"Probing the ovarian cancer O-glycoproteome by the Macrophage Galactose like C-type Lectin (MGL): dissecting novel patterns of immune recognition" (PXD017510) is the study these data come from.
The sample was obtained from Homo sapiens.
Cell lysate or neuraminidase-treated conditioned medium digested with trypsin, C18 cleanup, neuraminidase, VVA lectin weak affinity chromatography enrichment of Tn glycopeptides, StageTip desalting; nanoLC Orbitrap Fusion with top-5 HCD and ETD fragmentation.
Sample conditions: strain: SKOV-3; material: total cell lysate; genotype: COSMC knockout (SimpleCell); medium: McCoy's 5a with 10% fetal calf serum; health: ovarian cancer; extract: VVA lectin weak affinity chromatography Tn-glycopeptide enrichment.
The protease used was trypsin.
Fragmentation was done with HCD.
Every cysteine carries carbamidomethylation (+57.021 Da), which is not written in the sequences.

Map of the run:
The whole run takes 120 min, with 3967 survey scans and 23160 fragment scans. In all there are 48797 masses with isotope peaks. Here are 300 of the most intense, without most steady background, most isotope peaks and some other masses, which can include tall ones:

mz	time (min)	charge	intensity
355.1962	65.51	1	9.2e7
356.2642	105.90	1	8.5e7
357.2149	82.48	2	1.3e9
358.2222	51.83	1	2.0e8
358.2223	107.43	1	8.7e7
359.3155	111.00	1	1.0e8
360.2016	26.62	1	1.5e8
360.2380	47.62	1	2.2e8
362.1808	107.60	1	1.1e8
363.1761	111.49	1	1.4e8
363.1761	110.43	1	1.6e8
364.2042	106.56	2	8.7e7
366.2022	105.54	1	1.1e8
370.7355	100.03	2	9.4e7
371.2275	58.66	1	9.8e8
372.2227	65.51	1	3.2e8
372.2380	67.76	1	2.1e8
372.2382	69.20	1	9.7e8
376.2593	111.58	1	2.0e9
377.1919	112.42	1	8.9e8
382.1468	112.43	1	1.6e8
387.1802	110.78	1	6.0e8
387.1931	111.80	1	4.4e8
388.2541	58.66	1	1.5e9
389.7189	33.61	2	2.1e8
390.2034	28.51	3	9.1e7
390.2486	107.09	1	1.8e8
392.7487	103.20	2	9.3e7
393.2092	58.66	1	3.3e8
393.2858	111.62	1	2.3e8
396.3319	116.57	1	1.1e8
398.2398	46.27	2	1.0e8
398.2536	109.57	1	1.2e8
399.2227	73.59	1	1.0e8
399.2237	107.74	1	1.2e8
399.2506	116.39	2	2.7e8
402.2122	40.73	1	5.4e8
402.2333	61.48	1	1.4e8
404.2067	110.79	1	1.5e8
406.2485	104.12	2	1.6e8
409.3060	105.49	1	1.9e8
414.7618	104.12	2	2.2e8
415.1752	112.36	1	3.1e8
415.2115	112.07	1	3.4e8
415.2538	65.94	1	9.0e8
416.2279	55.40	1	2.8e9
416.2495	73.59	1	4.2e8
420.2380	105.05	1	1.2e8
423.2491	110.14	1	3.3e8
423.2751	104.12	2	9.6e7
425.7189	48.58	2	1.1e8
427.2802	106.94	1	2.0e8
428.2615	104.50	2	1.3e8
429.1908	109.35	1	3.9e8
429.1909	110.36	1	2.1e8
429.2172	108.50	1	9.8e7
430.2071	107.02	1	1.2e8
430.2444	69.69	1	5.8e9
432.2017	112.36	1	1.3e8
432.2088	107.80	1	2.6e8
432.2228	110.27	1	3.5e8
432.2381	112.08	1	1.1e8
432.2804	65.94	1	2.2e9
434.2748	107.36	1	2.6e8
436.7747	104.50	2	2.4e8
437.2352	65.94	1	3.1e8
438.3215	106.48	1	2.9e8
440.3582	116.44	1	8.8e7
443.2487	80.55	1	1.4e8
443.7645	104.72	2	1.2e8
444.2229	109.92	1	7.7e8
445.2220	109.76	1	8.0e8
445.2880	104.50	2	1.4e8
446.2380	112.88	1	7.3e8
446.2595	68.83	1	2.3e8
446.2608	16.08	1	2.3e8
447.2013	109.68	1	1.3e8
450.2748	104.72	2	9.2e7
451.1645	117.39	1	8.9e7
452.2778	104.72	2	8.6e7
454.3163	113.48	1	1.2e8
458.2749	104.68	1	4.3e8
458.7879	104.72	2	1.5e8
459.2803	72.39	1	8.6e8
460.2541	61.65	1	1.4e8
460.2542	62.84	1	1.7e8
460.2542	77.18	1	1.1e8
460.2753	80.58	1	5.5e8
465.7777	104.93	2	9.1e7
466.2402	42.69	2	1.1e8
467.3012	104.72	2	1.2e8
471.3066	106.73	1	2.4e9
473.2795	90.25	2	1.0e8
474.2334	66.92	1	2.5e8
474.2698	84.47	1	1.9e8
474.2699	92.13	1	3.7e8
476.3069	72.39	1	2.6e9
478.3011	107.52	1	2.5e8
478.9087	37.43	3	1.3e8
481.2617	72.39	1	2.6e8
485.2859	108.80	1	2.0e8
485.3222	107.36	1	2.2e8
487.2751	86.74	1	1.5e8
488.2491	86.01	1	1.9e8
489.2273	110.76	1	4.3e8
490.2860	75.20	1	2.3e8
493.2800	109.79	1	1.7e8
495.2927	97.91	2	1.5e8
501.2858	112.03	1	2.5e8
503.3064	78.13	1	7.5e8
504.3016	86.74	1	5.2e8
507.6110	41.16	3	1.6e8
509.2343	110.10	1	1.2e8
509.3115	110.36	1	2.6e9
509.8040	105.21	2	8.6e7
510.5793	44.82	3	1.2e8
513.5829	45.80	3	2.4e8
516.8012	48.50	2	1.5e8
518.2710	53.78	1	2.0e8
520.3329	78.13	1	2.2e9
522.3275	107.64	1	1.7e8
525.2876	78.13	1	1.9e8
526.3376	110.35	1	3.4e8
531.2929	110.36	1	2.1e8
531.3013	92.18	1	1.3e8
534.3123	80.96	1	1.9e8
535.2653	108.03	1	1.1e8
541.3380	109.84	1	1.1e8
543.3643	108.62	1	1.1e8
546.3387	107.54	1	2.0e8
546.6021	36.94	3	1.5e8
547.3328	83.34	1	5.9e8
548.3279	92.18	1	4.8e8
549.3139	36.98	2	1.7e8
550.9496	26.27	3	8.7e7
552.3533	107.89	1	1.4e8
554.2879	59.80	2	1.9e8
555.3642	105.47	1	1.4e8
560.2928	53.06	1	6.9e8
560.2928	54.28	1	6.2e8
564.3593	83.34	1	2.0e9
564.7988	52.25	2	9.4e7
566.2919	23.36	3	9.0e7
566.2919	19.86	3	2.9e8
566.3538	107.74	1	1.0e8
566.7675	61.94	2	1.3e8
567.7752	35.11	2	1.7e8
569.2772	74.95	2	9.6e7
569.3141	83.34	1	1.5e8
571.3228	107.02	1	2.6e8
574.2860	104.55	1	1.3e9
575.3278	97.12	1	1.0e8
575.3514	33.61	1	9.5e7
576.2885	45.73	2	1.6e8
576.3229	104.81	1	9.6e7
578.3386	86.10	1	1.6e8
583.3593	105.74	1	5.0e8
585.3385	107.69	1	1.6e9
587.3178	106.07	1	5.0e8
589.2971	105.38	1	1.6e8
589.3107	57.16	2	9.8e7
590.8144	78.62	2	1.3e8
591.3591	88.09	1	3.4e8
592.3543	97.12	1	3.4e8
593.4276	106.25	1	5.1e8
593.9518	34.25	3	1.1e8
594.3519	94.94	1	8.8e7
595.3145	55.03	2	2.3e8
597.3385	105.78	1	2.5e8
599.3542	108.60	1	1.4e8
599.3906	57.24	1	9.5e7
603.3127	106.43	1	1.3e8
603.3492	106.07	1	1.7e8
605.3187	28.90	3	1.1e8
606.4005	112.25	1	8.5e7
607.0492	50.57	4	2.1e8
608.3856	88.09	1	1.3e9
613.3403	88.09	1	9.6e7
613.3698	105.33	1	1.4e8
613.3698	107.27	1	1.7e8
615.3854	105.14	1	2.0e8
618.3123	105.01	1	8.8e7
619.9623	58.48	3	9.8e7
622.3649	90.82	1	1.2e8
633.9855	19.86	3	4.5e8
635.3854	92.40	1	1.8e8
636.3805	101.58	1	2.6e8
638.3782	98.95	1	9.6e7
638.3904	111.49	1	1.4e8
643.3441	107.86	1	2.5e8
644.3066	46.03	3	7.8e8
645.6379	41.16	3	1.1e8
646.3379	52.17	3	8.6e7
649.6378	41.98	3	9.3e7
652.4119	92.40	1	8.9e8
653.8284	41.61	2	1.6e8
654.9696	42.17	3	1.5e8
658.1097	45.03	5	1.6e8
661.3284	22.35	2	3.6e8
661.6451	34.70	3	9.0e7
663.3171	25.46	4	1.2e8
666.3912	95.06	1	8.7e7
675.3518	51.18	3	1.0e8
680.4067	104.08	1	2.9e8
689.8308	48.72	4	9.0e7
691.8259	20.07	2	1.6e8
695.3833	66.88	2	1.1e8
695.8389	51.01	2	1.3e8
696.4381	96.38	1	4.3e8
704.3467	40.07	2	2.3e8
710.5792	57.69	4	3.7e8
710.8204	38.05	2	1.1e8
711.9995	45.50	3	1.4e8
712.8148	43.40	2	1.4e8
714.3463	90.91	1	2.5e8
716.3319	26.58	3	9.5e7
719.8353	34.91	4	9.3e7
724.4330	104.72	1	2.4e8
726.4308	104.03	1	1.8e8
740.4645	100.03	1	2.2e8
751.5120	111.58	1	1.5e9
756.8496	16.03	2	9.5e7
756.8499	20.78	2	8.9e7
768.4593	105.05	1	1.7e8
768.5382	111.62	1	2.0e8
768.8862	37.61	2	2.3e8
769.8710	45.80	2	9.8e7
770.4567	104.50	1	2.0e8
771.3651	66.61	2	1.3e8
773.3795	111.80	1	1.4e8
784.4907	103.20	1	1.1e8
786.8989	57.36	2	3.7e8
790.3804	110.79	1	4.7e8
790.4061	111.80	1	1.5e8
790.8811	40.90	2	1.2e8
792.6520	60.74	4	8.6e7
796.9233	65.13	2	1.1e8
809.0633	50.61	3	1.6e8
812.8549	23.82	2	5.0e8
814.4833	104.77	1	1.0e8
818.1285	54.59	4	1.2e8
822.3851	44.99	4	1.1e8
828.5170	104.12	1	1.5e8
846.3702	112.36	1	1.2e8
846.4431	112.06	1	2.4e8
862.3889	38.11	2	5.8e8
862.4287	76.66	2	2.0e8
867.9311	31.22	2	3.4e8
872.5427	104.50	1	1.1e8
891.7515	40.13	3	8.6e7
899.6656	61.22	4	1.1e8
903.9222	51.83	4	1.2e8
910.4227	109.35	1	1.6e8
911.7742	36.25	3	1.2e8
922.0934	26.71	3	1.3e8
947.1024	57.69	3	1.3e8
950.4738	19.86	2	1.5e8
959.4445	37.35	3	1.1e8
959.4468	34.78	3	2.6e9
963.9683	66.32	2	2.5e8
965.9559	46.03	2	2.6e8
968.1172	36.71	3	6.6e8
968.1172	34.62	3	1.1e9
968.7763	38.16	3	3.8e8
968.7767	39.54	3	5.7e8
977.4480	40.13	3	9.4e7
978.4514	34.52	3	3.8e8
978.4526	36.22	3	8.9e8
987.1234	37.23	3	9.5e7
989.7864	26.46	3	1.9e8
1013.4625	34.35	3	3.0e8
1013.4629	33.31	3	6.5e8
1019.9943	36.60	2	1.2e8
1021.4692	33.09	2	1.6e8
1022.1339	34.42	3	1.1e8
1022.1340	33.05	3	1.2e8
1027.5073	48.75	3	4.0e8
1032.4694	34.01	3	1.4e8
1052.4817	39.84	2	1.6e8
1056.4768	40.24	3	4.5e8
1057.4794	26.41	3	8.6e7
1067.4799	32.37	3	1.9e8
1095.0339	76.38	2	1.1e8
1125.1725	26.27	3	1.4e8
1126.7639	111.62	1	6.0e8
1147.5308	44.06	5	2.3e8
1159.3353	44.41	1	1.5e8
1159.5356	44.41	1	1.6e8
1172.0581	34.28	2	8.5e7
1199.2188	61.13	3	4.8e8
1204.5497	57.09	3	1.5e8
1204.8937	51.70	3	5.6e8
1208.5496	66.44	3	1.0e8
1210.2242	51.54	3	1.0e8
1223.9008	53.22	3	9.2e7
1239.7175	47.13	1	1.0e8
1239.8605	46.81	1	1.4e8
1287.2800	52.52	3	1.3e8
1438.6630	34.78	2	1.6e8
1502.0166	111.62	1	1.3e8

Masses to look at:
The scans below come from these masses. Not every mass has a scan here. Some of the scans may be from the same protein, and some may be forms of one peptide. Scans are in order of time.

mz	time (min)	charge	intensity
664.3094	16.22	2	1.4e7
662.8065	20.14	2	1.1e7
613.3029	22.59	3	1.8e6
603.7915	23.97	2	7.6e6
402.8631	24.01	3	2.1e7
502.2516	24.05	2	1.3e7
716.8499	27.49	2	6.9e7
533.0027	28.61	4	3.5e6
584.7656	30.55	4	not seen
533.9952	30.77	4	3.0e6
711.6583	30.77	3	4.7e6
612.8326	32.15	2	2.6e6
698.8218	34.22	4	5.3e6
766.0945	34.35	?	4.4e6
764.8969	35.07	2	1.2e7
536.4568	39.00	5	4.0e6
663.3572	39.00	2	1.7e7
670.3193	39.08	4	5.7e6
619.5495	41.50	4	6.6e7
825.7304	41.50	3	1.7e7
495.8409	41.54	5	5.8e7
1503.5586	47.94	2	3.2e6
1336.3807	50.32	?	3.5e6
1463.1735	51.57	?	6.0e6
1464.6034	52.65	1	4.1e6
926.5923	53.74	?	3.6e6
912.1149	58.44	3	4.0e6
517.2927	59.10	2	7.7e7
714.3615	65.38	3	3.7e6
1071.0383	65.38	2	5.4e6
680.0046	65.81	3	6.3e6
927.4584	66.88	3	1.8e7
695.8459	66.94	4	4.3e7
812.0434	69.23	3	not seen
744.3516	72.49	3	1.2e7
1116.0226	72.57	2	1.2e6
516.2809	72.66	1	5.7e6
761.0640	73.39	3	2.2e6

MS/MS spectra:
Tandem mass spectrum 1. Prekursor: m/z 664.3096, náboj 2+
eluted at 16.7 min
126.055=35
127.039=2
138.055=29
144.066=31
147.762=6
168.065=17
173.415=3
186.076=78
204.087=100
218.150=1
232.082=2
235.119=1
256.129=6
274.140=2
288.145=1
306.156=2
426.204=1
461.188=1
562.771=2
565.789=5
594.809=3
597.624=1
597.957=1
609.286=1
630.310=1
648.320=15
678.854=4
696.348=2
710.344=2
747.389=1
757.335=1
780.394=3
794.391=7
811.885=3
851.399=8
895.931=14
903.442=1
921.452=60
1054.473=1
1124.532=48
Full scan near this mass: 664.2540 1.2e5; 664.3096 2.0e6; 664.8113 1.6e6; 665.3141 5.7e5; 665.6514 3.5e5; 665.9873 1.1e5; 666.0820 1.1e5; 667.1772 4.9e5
Peptide call: no reliable match

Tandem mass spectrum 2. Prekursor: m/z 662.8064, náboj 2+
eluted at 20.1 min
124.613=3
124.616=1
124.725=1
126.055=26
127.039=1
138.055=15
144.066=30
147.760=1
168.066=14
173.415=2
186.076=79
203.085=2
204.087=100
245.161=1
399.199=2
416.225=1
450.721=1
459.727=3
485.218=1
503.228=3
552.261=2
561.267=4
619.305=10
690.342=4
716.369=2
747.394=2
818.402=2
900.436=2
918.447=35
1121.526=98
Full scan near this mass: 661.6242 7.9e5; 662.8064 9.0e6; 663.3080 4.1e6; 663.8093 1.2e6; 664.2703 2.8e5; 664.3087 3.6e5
Peptide call: unidentified

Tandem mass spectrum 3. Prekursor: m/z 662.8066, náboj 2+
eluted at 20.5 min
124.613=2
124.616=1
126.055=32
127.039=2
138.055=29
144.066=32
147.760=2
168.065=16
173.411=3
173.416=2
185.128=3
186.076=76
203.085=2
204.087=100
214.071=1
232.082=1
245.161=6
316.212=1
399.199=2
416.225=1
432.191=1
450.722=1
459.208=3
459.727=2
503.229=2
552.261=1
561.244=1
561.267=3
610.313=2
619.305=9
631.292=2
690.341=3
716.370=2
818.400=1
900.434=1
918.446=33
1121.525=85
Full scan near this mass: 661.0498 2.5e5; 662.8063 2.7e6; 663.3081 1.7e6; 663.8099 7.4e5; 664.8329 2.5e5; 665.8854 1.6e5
Peptide call: no peptide assigned

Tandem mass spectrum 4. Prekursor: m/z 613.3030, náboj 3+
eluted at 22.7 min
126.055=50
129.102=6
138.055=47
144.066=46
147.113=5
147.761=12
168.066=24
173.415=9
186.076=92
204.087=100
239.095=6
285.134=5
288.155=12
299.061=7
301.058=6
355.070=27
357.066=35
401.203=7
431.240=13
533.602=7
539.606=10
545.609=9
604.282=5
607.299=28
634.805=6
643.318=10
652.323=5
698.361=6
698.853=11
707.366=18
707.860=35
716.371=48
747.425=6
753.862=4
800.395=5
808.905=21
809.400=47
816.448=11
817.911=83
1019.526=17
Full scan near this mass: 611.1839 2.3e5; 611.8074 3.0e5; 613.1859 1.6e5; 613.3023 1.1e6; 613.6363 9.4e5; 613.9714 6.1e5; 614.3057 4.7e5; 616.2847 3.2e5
Peptide call: not identified

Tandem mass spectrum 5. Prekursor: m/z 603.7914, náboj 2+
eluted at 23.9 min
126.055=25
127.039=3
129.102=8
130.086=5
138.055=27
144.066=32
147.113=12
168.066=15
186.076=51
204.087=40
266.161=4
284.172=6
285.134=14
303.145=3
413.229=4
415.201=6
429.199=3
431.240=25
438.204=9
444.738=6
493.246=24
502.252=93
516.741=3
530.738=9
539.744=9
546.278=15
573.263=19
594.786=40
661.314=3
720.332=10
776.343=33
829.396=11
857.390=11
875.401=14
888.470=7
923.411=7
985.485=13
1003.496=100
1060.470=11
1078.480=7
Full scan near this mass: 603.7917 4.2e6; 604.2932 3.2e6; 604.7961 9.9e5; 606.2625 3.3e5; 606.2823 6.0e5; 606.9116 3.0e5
Peptide call: no confident match

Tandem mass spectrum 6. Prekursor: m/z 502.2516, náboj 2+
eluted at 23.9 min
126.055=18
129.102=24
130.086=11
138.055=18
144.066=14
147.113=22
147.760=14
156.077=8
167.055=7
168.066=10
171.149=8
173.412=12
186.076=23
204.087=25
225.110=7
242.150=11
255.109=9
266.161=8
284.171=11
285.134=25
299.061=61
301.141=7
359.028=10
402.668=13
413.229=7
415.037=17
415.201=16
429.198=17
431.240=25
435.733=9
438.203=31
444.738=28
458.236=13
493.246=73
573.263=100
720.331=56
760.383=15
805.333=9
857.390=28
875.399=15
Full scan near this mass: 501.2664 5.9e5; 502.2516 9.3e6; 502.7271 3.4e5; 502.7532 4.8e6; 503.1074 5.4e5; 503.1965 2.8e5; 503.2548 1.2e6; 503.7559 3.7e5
Peptide call: DRVSDFHK
Conf.: confident, 99%
Protein: Protein GOLM2 (GOLM2, Q6P4E1)
Fragment matches: y1-H2O 129.102 | y1-NH3 130.086 | y1 147.113 | b2-NH3 255.109 | y2-H2O 266.161 | y2 284.171 | FH internal 285.134 | y3-H2O 413.229 | b7++ 429.198 | y3 431.240 | y7-H2O++ 435.733 | y7++ 444.738 | b4 458.236 | p-H2O++ 493.246 | b5 573.263 | b6 720.331 | b7 857.390

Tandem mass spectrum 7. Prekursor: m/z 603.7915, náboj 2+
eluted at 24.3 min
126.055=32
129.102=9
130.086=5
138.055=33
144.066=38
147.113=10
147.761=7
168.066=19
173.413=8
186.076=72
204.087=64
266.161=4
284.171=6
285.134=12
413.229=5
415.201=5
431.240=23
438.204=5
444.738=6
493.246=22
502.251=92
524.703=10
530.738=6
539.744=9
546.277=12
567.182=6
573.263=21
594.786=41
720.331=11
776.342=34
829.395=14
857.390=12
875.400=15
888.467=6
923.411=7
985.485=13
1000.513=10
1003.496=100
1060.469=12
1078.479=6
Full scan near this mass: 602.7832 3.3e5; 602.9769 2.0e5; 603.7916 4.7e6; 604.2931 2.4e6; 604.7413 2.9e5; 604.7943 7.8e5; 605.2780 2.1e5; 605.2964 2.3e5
Peptide call: DRVS[+203.0794]DFHK
Conf.: fairly confident, 90%
Protein: Protein GOLM2 (GOLM2, Q6P4E1)
Fragment matches: y1-H2O 129.102 | y1-NH3 130.086 | ox HexNAc fragment 138.055 | ox HexNAc fragment 144.066 | y1 147.113 | ox HexNAc-2H2O 168.066 | ox HexNAc-H2O 186.076 | ox HexNAc 204.087 | y2-H2O 266.161 | y2 284.171 | FH internal 285.134 | y3-H2O 413.229 | y3 431.240 | y7++ 444.738 | Y0++ 502.251 | b5 573.263 | b6 720.331 | a7 829.395 | b7 857.390 | y7 888.467 | Y0 1003.496

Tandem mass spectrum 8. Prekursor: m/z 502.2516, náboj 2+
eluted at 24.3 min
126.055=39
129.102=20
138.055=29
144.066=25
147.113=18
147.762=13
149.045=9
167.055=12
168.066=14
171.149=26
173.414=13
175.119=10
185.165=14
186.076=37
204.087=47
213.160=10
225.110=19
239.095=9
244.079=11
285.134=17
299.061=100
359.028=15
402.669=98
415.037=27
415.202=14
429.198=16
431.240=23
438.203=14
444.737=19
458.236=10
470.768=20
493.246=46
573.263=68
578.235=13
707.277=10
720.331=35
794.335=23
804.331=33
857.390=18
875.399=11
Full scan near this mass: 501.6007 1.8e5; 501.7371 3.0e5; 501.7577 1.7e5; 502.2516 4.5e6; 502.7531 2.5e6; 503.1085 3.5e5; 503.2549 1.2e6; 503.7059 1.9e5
The same precursor as scan 6 and at about the same time. The peaks in common include scan 6's b4, b5, b6, b7, b7++, y1, y3 and y7++.
Peptide call: DRVSDFHK
Conf.: fairly confident, 95%
Protein: Protein GOLM2 (GOLM2, Q6P4E1)
Fragment matches: y1-H2O 129.102 | y1 147.113 | b7++ 429.198 | y3 431.240 | y7++ 444.737 | b4 458.236 | p-H2O++ 493.246 | b5 573.263 | b6 720.331 | b7 857.390

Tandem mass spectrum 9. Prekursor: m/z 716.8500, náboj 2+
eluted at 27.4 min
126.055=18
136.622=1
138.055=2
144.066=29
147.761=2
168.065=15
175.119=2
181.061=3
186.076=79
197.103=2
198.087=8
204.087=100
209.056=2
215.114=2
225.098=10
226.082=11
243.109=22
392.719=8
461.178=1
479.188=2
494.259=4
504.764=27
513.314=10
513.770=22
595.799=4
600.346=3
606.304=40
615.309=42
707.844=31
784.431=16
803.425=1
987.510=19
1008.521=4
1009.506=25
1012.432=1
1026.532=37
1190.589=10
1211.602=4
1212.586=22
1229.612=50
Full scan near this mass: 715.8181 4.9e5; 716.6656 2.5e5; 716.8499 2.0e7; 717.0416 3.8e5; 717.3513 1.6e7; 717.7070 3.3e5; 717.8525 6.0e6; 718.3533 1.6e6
Peptide call: QNPS[+203.0794]S[+203.0794]PLQR
Conf.: tentative, 40%
Protein: Protein GOLM2 (GOLM2, Q6P4E1), if the peptide is right
Fragment matches: y1 175.119 | a2 215.114 | b2-H2O 225.098 | b2-NH3 226.082 | b2 243.109 | y4 513.314 | y7++ 595.799 | p-H2O++ 707.844 | y5 803.425 | y7 1190.589

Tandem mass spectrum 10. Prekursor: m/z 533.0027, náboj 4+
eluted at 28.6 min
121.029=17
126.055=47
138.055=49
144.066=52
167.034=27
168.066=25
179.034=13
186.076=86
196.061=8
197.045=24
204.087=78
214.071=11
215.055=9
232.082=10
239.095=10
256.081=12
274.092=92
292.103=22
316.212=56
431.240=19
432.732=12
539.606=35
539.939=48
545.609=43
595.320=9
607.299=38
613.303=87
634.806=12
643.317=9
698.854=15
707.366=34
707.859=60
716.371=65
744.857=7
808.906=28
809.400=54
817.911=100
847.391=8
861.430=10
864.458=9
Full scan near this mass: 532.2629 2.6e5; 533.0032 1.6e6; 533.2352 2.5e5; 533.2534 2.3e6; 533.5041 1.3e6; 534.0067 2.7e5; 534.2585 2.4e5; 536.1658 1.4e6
Peptide call: no peptide assigned

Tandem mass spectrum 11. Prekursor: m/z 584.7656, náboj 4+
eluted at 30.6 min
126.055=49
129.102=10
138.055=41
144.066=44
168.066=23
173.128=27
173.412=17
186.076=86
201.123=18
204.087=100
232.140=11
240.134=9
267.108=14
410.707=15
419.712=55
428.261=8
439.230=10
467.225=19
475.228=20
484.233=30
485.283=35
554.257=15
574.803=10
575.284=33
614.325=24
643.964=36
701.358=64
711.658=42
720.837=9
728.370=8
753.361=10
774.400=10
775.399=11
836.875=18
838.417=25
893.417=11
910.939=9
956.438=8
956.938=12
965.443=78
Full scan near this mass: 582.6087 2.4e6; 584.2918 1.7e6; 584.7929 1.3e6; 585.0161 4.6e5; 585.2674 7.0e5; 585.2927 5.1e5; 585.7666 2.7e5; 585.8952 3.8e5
Peptide call: no confident match

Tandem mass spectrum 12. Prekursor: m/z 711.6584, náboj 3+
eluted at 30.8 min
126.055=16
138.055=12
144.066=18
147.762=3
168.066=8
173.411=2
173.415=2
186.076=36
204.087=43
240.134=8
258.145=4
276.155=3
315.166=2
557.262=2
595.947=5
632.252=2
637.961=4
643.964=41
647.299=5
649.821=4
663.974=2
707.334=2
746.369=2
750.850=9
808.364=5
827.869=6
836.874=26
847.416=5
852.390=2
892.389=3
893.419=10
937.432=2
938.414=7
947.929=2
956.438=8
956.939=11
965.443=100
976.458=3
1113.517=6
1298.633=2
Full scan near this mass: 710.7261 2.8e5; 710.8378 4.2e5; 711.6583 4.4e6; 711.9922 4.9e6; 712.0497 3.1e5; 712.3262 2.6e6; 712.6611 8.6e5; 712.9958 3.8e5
Peptide call: GSLGDSDGKHETVNQEEK + O-linked sugar of composition HexNAc1 (+203.079 Da) (site open)
Conf.: fairly confident, 90%
Protein: Ephrin-B1 (EFNB1, P98172)
Fragment matches: ox HexNAc fragment 138.055 | ox HexNAc fragment 144.066 | ox HexNAc-2H2O 168.066 | ox HexNAc-H2O 186.076 | ox HexNAc 204.087 | b3-H2O 240.134 | b3 258.145 | y2 276.155 | b4 315.166 | y9++ 557.262 | y16+++ 595.947 | b7 632.252 | Y0+++ 643.964 | y5 647.299 | y11++ 649.821 | y12++ 707.334 | y6 746.369 | y13++ 750.850 | y14++ 808.364 | b16++ 827.869 | y15++ 836.874 | y7 847.416 | b17++ 892.389 | y16++ 893.419 | Y0++ 965.443 | y8 976.458 | y9 1113.517 | y11 1298.633

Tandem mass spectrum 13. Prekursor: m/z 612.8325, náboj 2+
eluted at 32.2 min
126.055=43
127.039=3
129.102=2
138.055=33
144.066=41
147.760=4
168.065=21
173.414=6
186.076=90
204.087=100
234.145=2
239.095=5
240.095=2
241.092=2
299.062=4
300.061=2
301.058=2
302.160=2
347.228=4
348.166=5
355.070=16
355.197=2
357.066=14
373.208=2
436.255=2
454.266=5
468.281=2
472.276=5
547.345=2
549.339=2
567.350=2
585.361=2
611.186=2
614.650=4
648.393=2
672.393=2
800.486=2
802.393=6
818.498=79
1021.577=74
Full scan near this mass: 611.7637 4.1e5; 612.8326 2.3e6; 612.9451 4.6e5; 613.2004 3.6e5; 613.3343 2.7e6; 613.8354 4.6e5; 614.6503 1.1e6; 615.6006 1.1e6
Peptide call: VATTVISK, carrying O-linked sugar of composition HexNAc2 (+406.159 Da) at an undetermined site
Conf.: fairly confident, 90%
Protein: Plasma protease C1 inhibitor (SERPING1, P05155)
Fragment matches: y1-H2O 129.102 | ox HexNAc fragment 138.055 | ox HexNAc fragment 144.066 | ox HexNAc-2H2O 168.065 | ox HexNAc-H2O 186.076 | ox HexNAc 204.087 | y2 234.145 | y3 347.228 | b4-H2O 355.197 | b4 373.208 | b5-H2O 454.266 | b5 472.276 | y5 547.345 | b6-H2O 567.350 | b6 585.361 | y6 648.393 | b7 672.393 | Y0 818.498 | Y1 1021.577

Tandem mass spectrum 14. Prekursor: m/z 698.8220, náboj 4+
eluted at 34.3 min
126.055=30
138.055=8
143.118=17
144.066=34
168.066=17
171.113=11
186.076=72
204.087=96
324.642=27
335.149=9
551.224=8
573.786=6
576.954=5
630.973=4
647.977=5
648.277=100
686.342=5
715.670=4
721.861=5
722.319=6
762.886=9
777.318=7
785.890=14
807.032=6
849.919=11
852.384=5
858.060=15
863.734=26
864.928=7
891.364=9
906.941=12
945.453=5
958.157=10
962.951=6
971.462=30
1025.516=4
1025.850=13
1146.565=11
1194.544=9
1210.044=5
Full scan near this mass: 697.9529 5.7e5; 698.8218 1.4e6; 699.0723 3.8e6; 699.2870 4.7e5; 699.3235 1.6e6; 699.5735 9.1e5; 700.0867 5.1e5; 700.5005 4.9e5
Peptide call: AVASTVHNTHQPQAQQN[+203.0794]EPSECR
Conf.: doubtful, 35%
Protein: Papilin (PAPLN, O95428), if the peptide is right
Fragment matches: a2 143.118 | b2 171.113 | y5++ 324.642 | y2 335.149 | y4 551.224 | b11++ 573.786 | y5 648.277 | b13++ 686.342 | b18+++ 715.670 | b14++ 721.861 | y6 777.318 | b15++ 785.890 | b16++ 849.919 | b11 1146.565

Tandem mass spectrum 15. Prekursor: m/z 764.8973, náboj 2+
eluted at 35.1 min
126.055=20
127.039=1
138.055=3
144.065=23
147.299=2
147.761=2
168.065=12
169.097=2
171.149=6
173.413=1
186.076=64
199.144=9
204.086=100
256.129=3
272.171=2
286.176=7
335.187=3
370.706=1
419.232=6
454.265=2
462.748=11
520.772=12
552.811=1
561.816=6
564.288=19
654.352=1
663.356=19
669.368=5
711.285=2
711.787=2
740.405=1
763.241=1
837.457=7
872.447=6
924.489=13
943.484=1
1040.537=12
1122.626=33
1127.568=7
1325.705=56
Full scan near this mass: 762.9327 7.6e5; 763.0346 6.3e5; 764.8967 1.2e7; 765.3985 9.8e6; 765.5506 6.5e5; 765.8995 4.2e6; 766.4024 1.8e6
Peptide call: unassigned

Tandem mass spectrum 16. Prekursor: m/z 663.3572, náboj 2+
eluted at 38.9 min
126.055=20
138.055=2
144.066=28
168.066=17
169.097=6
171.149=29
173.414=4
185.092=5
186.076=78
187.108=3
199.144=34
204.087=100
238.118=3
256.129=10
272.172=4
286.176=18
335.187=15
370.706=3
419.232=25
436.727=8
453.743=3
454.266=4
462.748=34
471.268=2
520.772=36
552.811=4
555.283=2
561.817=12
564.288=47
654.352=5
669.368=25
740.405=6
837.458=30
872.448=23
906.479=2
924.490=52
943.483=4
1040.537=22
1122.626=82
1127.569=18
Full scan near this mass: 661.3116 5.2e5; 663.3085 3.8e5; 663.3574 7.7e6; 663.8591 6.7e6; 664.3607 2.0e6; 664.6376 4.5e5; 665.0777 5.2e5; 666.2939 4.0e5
Peptide call: VVSPAPT[+203.0794]AQPR
Conf.: fairly confident, 85%
Protein: Papilin (PAPLN, O95428)
Fragment matches: a2 171.149 | b2 199.144 | SPA-H2O internal 238.118 | SPA internal 256.129 | y2 272.172 | b3 286.176 | y6++ 436.727 | b5 454.266 | y4 471.268 | y8++ 520.772 | y9-H2O++ 555.283 | y9++ 564.288 | p-H2O++ 654.352 | y6 872.448 | y7 943.483 | y8 1040.537 | y9 1127.569

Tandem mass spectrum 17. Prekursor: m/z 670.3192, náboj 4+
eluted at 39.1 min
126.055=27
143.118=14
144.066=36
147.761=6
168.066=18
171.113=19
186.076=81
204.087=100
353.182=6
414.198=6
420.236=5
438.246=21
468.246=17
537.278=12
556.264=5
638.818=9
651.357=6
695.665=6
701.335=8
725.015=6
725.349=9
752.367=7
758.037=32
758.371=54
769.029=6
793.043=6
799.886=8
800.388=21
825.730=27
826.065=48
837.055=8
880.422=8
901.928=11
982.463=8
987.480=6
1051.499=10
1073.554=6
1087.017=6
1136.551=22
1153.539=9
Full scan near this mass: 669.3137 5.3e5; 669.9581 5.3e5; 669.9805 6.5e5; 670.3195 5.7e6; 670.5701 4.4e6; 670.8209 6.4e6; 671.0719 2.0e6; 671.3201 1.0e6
Peptide call: VAENVADKN[+203.0794]EEPSS[+203.0794]NHIPHGK
Conf.: doubtful, 10%
Other contenders: VAENVADKN[+203.0794]EEPS[+203.0794]SNHIPHGK (doubtful, 10%); VAENVADKN[+203.0794]EEPSSN[+203.0794]HIPHGK (doubtful, 5%)
The site of the modification is ambiguous.
Protein: Protein GOLM2 (GOLM2, Q6P4E1), if the peptide is right
Fragment matches under the best match: a2 143.118 | b2 171.113 | b4 414.198 | y4-H2O 420.236 | y4 438.246 | y10++ 638.818

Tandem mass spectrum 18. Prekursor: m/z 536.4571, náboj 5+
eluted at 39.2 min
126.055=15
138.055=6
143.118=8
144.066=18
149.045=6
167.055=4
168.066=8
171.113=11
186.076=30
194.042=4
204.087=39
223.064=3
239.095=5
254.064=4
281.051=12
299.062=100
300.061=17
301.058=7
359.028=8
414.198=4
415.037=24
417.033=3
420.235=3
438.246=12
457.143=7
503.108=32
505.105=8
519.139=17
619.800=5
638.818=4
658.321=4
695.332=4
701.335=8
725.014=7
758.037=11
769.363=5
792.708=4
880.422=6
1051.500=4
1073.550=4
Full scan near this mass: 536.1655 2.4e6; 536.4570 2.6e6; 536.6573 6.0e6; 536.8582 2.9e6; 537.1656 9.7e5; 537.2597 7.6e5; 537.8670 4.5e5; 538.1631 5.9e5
Peptide call: none found

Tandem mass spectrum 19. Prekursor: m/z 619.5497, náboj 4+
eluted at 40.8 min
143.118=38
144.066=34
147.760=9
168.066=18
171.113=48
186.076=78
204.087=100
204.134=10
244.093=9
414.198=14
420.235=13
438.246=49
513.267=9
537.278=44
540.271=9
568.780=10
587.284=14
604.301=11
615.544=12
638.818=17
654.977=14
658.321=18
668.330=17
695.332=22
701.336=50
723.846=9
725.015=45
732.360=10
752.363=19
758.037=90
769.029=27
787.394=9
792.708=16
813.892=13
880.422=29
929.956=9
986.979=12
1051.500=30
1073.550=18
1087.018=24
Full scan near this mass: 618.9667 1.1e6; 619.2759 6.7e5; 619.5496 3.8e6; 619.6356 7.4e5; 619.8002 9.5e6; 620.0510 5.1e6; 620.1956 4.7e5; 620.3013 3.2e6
Peptide call: unknown

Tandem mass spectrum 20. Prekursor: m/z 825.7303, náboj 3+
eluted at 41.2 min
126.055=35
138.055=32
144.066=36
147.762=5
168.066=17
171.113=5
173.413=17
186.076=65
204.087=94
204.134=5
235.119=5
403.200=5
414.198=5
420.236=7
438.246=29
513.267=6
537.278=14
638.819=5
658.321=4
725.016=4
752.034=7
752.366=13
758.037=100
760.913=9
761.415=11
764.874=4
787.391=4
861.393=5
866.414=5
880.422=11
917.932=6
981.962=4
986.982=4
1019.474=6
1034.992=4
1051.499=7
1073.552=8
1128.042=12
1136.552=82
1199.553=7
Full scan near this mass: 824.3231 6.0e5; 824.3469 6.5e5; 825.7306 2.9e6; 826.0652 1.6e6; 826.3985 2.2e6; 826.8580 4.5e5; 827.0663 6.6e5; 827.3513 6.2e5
Peptide call: unknown

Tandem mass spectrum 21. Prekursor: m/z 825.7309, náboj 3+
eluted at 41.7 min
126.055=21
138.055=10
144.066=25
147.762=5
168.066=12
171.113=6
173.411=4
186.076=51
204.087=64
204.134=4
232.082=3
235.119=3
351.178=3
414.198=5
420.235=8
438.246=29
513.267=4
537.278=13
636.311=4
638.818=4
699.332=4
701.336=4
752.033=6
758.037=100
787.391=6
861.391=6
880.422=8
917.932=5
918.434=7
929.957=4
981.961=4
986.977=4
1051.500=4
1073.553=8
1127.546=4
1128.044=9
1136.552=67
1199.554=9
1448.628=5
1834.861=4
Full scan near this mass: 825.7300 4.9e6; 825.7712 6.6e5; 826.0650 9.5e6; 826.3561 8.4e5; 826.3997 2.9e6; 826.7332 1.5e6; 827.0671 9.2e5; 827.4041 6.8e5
Peptide call: VAENVADKNEEPSSNHIPHGK with O-linked sugar of composition HexNAc1 (+203.079 Da); the site is not settled
Conf.: fairly confident, 90%
Protein: Protein GOLM2 (GOLM2, Q6P4E1)
Fragment matches: ox HexNAc fragment 138.055 | ox HexNAc fragment 144.066 | ox HexNAc-2H2O 168.066 | b2 171.113 | ox HexNAc-H2O 186.076 | ox HexNAc 204.087 | y2 204.134 | PH internal 235.119 | b4 414.198 | y4-H2O 420.235 | y4 438.246 | b5 513.267 | y10++ 537.278 | PSSNHI internal 636.311 | b7 699.332 | y19+++ 701.336 | Y0+++ 758.037 | y14++ 787.391 | b16++ 861.391 | y16++ 880.422 | b17++ 917.932 | b17++ 13C 918.434 | y17++ 929.957 | y18++ 986.977 | y19++ 1051.500 | y10 1073.553 | Y0++ 1136.552 | b11 1199.554 | b17 1834.861

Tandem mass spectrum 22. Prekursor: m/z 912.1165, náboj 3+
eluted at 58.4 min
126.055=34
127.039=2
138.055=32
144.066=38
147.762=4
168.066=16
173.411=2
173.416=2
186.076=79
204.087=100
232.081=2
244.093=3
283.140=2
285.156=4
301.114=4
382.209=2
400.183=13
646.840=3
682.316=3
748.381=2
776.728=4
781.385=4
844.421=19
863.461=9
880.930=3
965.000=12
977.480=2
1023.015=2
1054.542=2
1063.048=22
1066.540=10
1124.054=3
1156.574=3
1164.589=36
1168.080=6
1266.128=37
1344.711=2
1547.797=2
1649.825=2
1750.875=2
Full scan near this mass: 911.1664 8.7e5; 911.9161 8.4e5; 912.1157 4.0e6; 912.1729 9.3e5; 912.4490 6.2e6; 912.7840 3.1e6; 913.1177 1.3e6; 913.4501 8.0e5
Peptide call: none found

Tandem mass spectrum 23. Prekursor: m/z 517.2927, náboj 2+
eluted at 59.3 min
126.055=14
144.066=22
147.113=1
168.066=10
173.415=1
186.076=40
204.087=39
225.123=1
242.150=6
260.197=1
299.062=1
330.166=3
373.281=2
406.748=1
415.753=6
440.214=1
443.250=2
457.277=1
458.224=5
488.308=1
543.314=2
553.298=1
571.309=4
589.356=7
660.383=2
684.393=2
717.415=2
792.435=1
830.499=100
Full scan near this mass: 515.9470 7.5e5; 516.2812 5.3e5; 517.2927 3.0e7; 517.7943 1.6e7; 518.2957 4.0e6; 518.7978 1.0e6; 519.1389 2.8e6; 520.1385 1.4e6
Peptide call: no confident match

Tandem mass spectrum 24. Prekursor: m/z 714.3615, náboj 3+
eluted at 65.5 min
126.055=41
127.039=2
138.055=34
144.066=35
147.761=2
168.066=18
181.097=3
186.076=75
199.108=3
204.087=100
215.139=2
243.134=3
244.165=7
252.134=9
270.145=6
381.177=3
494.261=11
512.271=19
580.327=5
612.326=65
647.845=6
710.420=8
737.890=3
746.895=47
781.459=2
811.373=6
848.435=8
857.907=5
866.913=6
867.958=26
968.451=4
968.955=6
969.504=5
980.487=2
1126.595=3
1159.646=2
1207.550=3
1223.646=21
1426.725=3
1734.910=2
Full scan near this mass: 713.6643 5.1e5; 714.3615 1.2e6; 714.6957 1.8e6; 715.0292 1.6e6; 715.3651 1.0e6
Peptide call: LEPTAPPTM[+15.9949]APGLAQPK, carrying O-linked sugar of composition HexNAc2 (+406.159 Da) at an undetermined site
Conf.: fairly confident, 90%
Protein: UL16-binding protein 3 (ULBP3, Q9BZM4)
Fragment matches: ox HexNAc fragment 138.055 | ox HexNAc fragment 144.066 | ox HexNAc-2H2O 168.066 | PT-H2O internal 181.097 | ox HexNAc-H2O 186.076 | PT internal 199.108 | ox HexNAc 204.087 | a2 215.139 | b2 243.134 | y2 244.165 | PTA-H2O internal 252.134 | PTA internal 270.145 | b5-H2O 494.261 | b5 512.271 | y12-CH4SO++ 580.327 | y12++ 612.326 | y13++ 647.845 | y7 710.420 | y15-H2O++ 737.890 | y15++ 746.895 | y8 781.459 | Y0++ 867.958 | Y1++ 969.504 | y11 1126.595 | y12-CH4SO 1159.646 | y12 1223.646 | Y0 1734.910

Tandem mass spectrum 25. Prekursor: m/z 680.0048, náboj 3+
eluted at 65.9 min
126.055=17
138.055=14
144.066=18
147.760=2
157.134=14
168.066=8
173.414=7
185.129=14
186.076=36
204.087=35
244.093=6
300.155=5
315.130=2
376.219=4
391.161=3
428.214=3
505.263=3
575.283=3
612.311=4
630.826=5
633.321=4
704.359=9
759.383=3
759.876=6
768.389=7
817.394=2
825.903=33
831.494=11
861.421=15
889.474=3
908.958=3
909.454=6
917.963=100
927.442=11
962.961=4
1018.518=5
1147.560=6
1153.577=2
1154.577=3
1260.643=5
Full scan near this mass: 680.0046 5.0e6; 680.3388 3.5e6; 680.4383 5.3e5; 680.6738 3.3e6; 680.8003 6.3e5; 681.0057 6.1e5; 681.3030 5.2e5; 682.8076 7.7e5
Peptide call: LADQFLEEQKQET[+203.0794]QK
Conf.: fairly confident, 90%
Protein: Protein GOLM2 (GOLM2, Q6P4E1)
Fragment matches: ox HexNAc fragment 138.055 | ox HexNAc fragment 144.066 | a2 157.134 | ox HexNAc-2H2O 168.066 | b2 185.129 | ox HexNAc-H2O 186.076 | ox HexNAc 204.087 | DQ internal 244.093 | b3 300.155 | ADQ internal 315.130 | y3 376.219 | DQF internal 391.161 | b4 428.214 | y4 505.263 | b5 575.283 | Y0+++ 612.311 | y10++ 630.826 | y5 633.321 | y11++ 704.359 | y12-H2O++ 759.383 | y12-NH3++ 759.876 | y12++ 768.389 | y13++ 825.903 | y14++ 861.421 | y7 889.474 | Y0++ 917.963 | y8 1018.518 | y9 1147.560 | y10 1260.643

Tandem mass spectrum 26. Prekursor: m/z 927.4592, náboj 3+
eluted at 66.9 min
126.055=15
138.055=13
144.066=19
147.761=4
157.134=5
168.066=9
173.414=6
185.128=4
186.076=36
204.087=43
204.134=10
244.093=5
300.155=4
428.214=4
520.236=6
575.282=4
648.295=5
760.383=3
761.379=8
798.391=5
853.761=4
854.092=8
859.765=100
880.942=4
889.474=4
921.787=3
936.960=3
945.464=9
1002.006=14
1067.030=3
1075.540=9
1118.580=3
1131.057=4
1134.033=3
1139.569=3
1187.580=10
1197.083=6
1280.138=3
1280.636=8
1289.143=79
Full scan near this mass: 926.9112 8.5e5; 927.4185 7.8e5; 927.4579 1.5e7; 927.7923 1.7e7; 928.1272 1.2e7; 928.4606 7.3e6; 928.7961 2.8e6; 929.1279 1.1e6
Peptide call: LADQFLEEQKQETQKIQSNDGK + O-linked sugar of composition HexNAc1 (+203.079 Da) (site open)
Conf.: fairly confident, 90%
Protein: Protein GOLM2 (GOLM2, Q6P4E1)
Fragment matches: ox HexNAc fragment 138.055 | ox HexNAc fragment 144.066 | a2 157.134 | ox HexNAc-2H2O 168.066 | b2 185.128 | ox HexNAc-H2O 186.076 | ox HexNAc 204.087 | y2 204.134 | DQ internal 244.093 | b3 300.155 | b4 428.214 | y5 520.236 | b5 575.282 | y6 648.295 | y7 761.379 | y20+++ 798.391 | Y0+++ 859.765 | y15++ 880.942 | y8 889.474 | y16++ 945.464 | y17++ 1002.006 | y18-NH3++ 1067.030 | y18++ 1075.540 | y10 1118.580 | y19-NH3++ 1131.057 | y19++ 1139.569 | b20++ 1187.580 | y20++ 1197.083 | Y0++ 1289.143

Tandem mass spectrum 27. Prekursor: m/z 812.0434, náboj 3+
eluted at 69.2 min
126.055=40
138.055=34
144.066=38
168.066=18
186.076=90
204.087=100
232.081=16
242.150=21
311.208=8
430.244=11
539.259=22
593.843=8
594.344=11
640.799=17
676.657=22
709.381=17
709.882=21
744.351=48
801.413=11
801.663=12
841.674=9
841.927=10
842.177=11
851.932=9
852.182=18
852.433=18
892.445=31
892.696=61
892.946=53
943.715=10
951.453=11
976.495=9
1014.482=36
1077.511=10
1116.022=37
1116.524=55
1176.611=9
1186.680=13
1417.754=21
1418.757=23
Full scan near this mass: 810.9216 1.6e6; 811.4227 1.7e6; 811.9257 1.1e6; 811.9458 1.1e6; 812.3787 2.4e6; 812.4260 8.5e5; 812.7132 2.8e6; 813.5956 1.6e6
Peptide call: APGLGGDAGS[+203.0794]PAPPFHSS[+203.0794]SYR
Conf.: doubtful, 10%
Other contenders: APGLGGDAGS[+203.0794]PAPPFHS[+203.0794]SSYR (doubtful, 10%); APGLGGDAGS[+203.0794]PAPPFHSSS[+203.0794]YR (doubtful, 10%)
The site of the modification is ambiguous.
Protein: Papilin (PAPLN, O95428), if the peptide is right
Fragment matches under the best match: y9++ 640.799

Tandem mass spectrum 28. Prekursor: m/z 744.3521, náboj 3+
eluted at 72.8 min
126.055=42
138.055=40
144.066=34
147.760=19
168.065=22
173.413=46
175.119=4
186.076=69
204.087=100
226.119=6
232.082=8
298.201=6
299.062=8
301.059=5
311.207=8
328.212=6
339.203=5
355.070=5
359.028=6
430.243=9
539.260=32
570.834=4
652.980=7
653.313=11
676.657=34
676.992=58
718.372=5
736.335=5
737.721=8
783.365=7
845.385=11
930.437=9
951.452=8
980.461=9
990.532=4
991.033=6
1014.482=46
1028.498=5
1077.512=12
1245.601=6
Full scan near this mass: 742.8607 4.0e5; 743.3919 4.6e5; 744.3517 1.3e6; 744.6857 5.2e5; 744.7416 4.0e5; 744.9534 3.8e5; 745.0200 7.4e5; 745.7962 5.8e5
Peptide call: APGLGGDAGSPAPPFHSSSYR and O-linked sugar of composition HexNAc1 (+203.079 Da), position not fixed by the fragments
Conf.: fairly confident, 90%
Protein: Papilin (PAPLN, O95428)
Fragment matches: ox HexNAc fragment 138.055 | ox HexNAc fragment 144.066 | ox HexNAc-2H2O 168.065 | y1 175.119 | ox HexNAc-H2O 186.076 | ox HexNAc 204.087 | b3 226.119 | a4 311.207 | b4 339.203 | y9++ 539.260 | y20+++ 652.980 | y20+++ 13C 653.313 | Y0+++ 676.657 | Y0+++ 13C 676.992 | y6 736.335 | b10 783.365 | y17++ 845.385 | y19++ 930.437 | b12 951.452 | y8 980.461 | Y0++ 1014.482 | y9 1077.512 | y11 1245.601

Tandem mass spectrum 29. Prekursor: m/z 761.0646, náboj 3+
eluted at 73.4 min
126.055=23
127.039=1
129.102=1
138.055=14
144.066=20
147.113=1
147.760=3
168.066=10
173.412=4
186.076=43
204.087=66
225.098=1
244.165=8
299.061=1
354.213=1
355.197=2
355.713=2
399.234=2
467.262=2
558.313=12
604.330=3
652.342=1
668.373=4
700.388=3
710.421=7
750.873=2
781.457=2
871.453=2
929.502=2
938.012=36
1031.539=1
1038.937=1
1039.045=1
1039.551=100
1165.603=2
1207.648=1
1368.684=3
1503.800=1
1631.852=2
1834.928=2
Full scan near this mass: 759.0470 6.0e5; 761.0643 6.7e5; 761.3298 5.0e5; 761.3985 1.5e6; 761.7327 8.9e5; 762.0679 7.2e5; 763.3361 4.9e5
Peptide call: RLEPTAPPTMAPGLAQPK with O-linked sugar of composition HexNAc2 (+406.159 Da); the site is not settled
Conf.: fairly confident, 90%
Protein: UL16-binding protein 3 (ULBP3, Q9BZM4)
Fragment matches: y1-H2O 129.102 | ox HexNAc fragment 138.055 | ox HexNAc fragment 144.066 | y1 147.113 | ox HexNAc-2H2O 168.066 | ox HexNAc-H2O 186.076 | ox HexNAc 204.087 | y2 244.165 | y3-H2O 354.213 | y3-NH3 355.197 | y7++ 355.713 | b3 399.234 | PGLAQ internal 467.262 | y12++ 604.330 | b6 668.373 | y7 710.421 | y8 781.457 | Y0++ 938.012 | Y1++ 1039.551 | b11 1165.603 | y12 1207.648 | b15 1503.800 | b16 1631.852

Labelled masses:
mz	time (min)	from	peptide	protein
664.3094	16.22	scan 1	not assigned	-
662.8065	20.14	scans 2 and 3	not assigned	-
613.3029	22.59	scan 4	not assigned	-
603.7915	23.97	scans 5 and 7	DRVS[+203.0794]DFHK	GOLM2
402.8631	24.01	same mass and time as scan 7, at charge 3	DRVS[+203.0794]DFHK	GOLM2
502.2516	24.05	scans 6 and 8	DRVSDFHK	GOLM2
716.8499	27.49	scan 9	QNPS[+203.0794]S[+203.0794]PLQR (only a guess)	GOLM2, if the peptide is right
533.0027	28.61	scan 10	not assigned	-
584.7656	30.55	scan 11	not assigned	-
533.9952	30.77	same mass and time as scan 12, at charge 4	GSLGDSDGKHETVNQEEK with O-linked sugar of composition HexNAc1 (+203.079 Da); the site is not settled	EFNB1
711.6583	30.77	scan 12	GSLGDSDGKHETVNQEEK plus O-linked sugar of composition HexNAc1 (+203.079 Da), site not determined	EFNB1
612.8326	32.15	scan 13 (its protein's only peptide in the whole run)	VATTVISK, carrying O-linked sugar of composition HexNAc2 (+406.159 Da) at an undetermined site	SERPING1 (rests on one peptide)
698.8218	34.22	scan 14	AVASTVHNTHQPQAQQN[+203.0794]EPSECR (only a guess)	PAPLN, if the peptide is right
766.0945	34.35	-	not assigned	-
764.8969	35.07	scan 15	not assigned	-
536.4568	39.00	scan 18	not assigned	-
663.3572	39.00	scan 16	VVSPAPT[+203.0794]AQPR	PAPLN
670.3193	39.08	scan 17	VAENVADKN[+203.0794]EEPSS[+203.0794]NHIPHGK (only a guess)	GOLM2, if the peptide is right
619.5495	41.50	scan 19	not assigned	-
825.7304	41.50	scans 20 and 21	VAENVADKNEEPSSNHIPHGK and O-linked sugar of composition HexNAc1 (+203.079 Da), position not fixed by the fragments	GOLM2
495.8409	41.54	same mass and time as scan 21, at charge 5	VAENVADKNEEPSSNHIPHGK with O-linked sugar of composition HexNAc1 (+203.079 Da) (unlocalised)	GOLM2
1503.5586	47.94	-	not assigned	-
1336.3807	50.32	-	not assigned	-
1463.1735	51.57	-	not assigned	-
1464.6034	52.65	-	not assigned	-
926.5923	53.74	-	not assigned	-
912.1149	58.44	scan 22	not assigned	-
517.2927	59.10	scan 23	not assigned	-
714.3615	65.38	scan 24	LEPTAPPTM[+15.9949]APGLAQPK with O-linked sugar of composition HexNAc2 (+406.159 Da); the site is not settled	ULBP3
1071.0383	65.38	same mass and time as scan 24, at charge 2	LEPTAPPTM[+15.9949]APGLAQPK + O-linked sugar of composition HexNAc2 (+406.159 Da) (site open)	ULBP3
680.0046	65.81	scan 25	LADQFLEEQKQET[+203.0794]QK	GOLM2
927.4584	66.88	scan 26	LADQFLEEQKQETQKIQSNDGK and O-linked sugar of composition HexNAc1 (+203.079 Da), position not fixed by the fragments	GOLM2
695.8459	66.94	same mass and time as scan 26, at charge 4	LADQFLEEQKQETQKIQSNDGK, carrying O-linked sugar of composition HexNAc1 (+203.079 Da) at an undetermined site	GOLM2
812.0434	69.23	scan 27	APGLGGDAGS[+203.0794]PAPPFHSS[+203.0794]SYR (only a guess)	PAPLN, if the peptide is right
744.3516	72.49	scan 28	APGLGGDAGSPAPPFHSSSYR plus O-linked sugar of composition HexNAc1 (+203.079 Da), site not determined	PAPLN
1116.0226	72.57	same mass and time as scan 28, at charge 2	APGLGGDAGSPAPPFHSSSYR and O-linked sugar of composition HexNAc1 (+203.079 Da), position not fixed by the fragments	PAPLN
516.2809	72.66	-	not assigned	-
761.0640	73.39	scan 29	RLEPTAPPTMAPGLAQPK plus O-linked sugar of composition HexNAc2 (+406.159 Da), site not determined	ULBP3

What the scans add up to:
- Scans 6, 7, 8, 21, 25 and 26: 4 peptides of Protein GOLM2 (GOLM2, Q6P4E1). These scans cover residues 183-204, 220-240 and 347-354 of its 436 residues. Scans 9 and 17 may belong here too.
- Scans 16 and 28: 2 peptides of Papilin (PAPLN, O95428). These scans cover residues 888-908 and 1219-1229 of its 1278 residues. Scans 14 and 27 may belong here too.
- Scans 24 and 29: 2 peptides of UL16-binding protein 3 (ULBP3, Q9BZM4). These scans cover residues 205-222 of its 244 residues.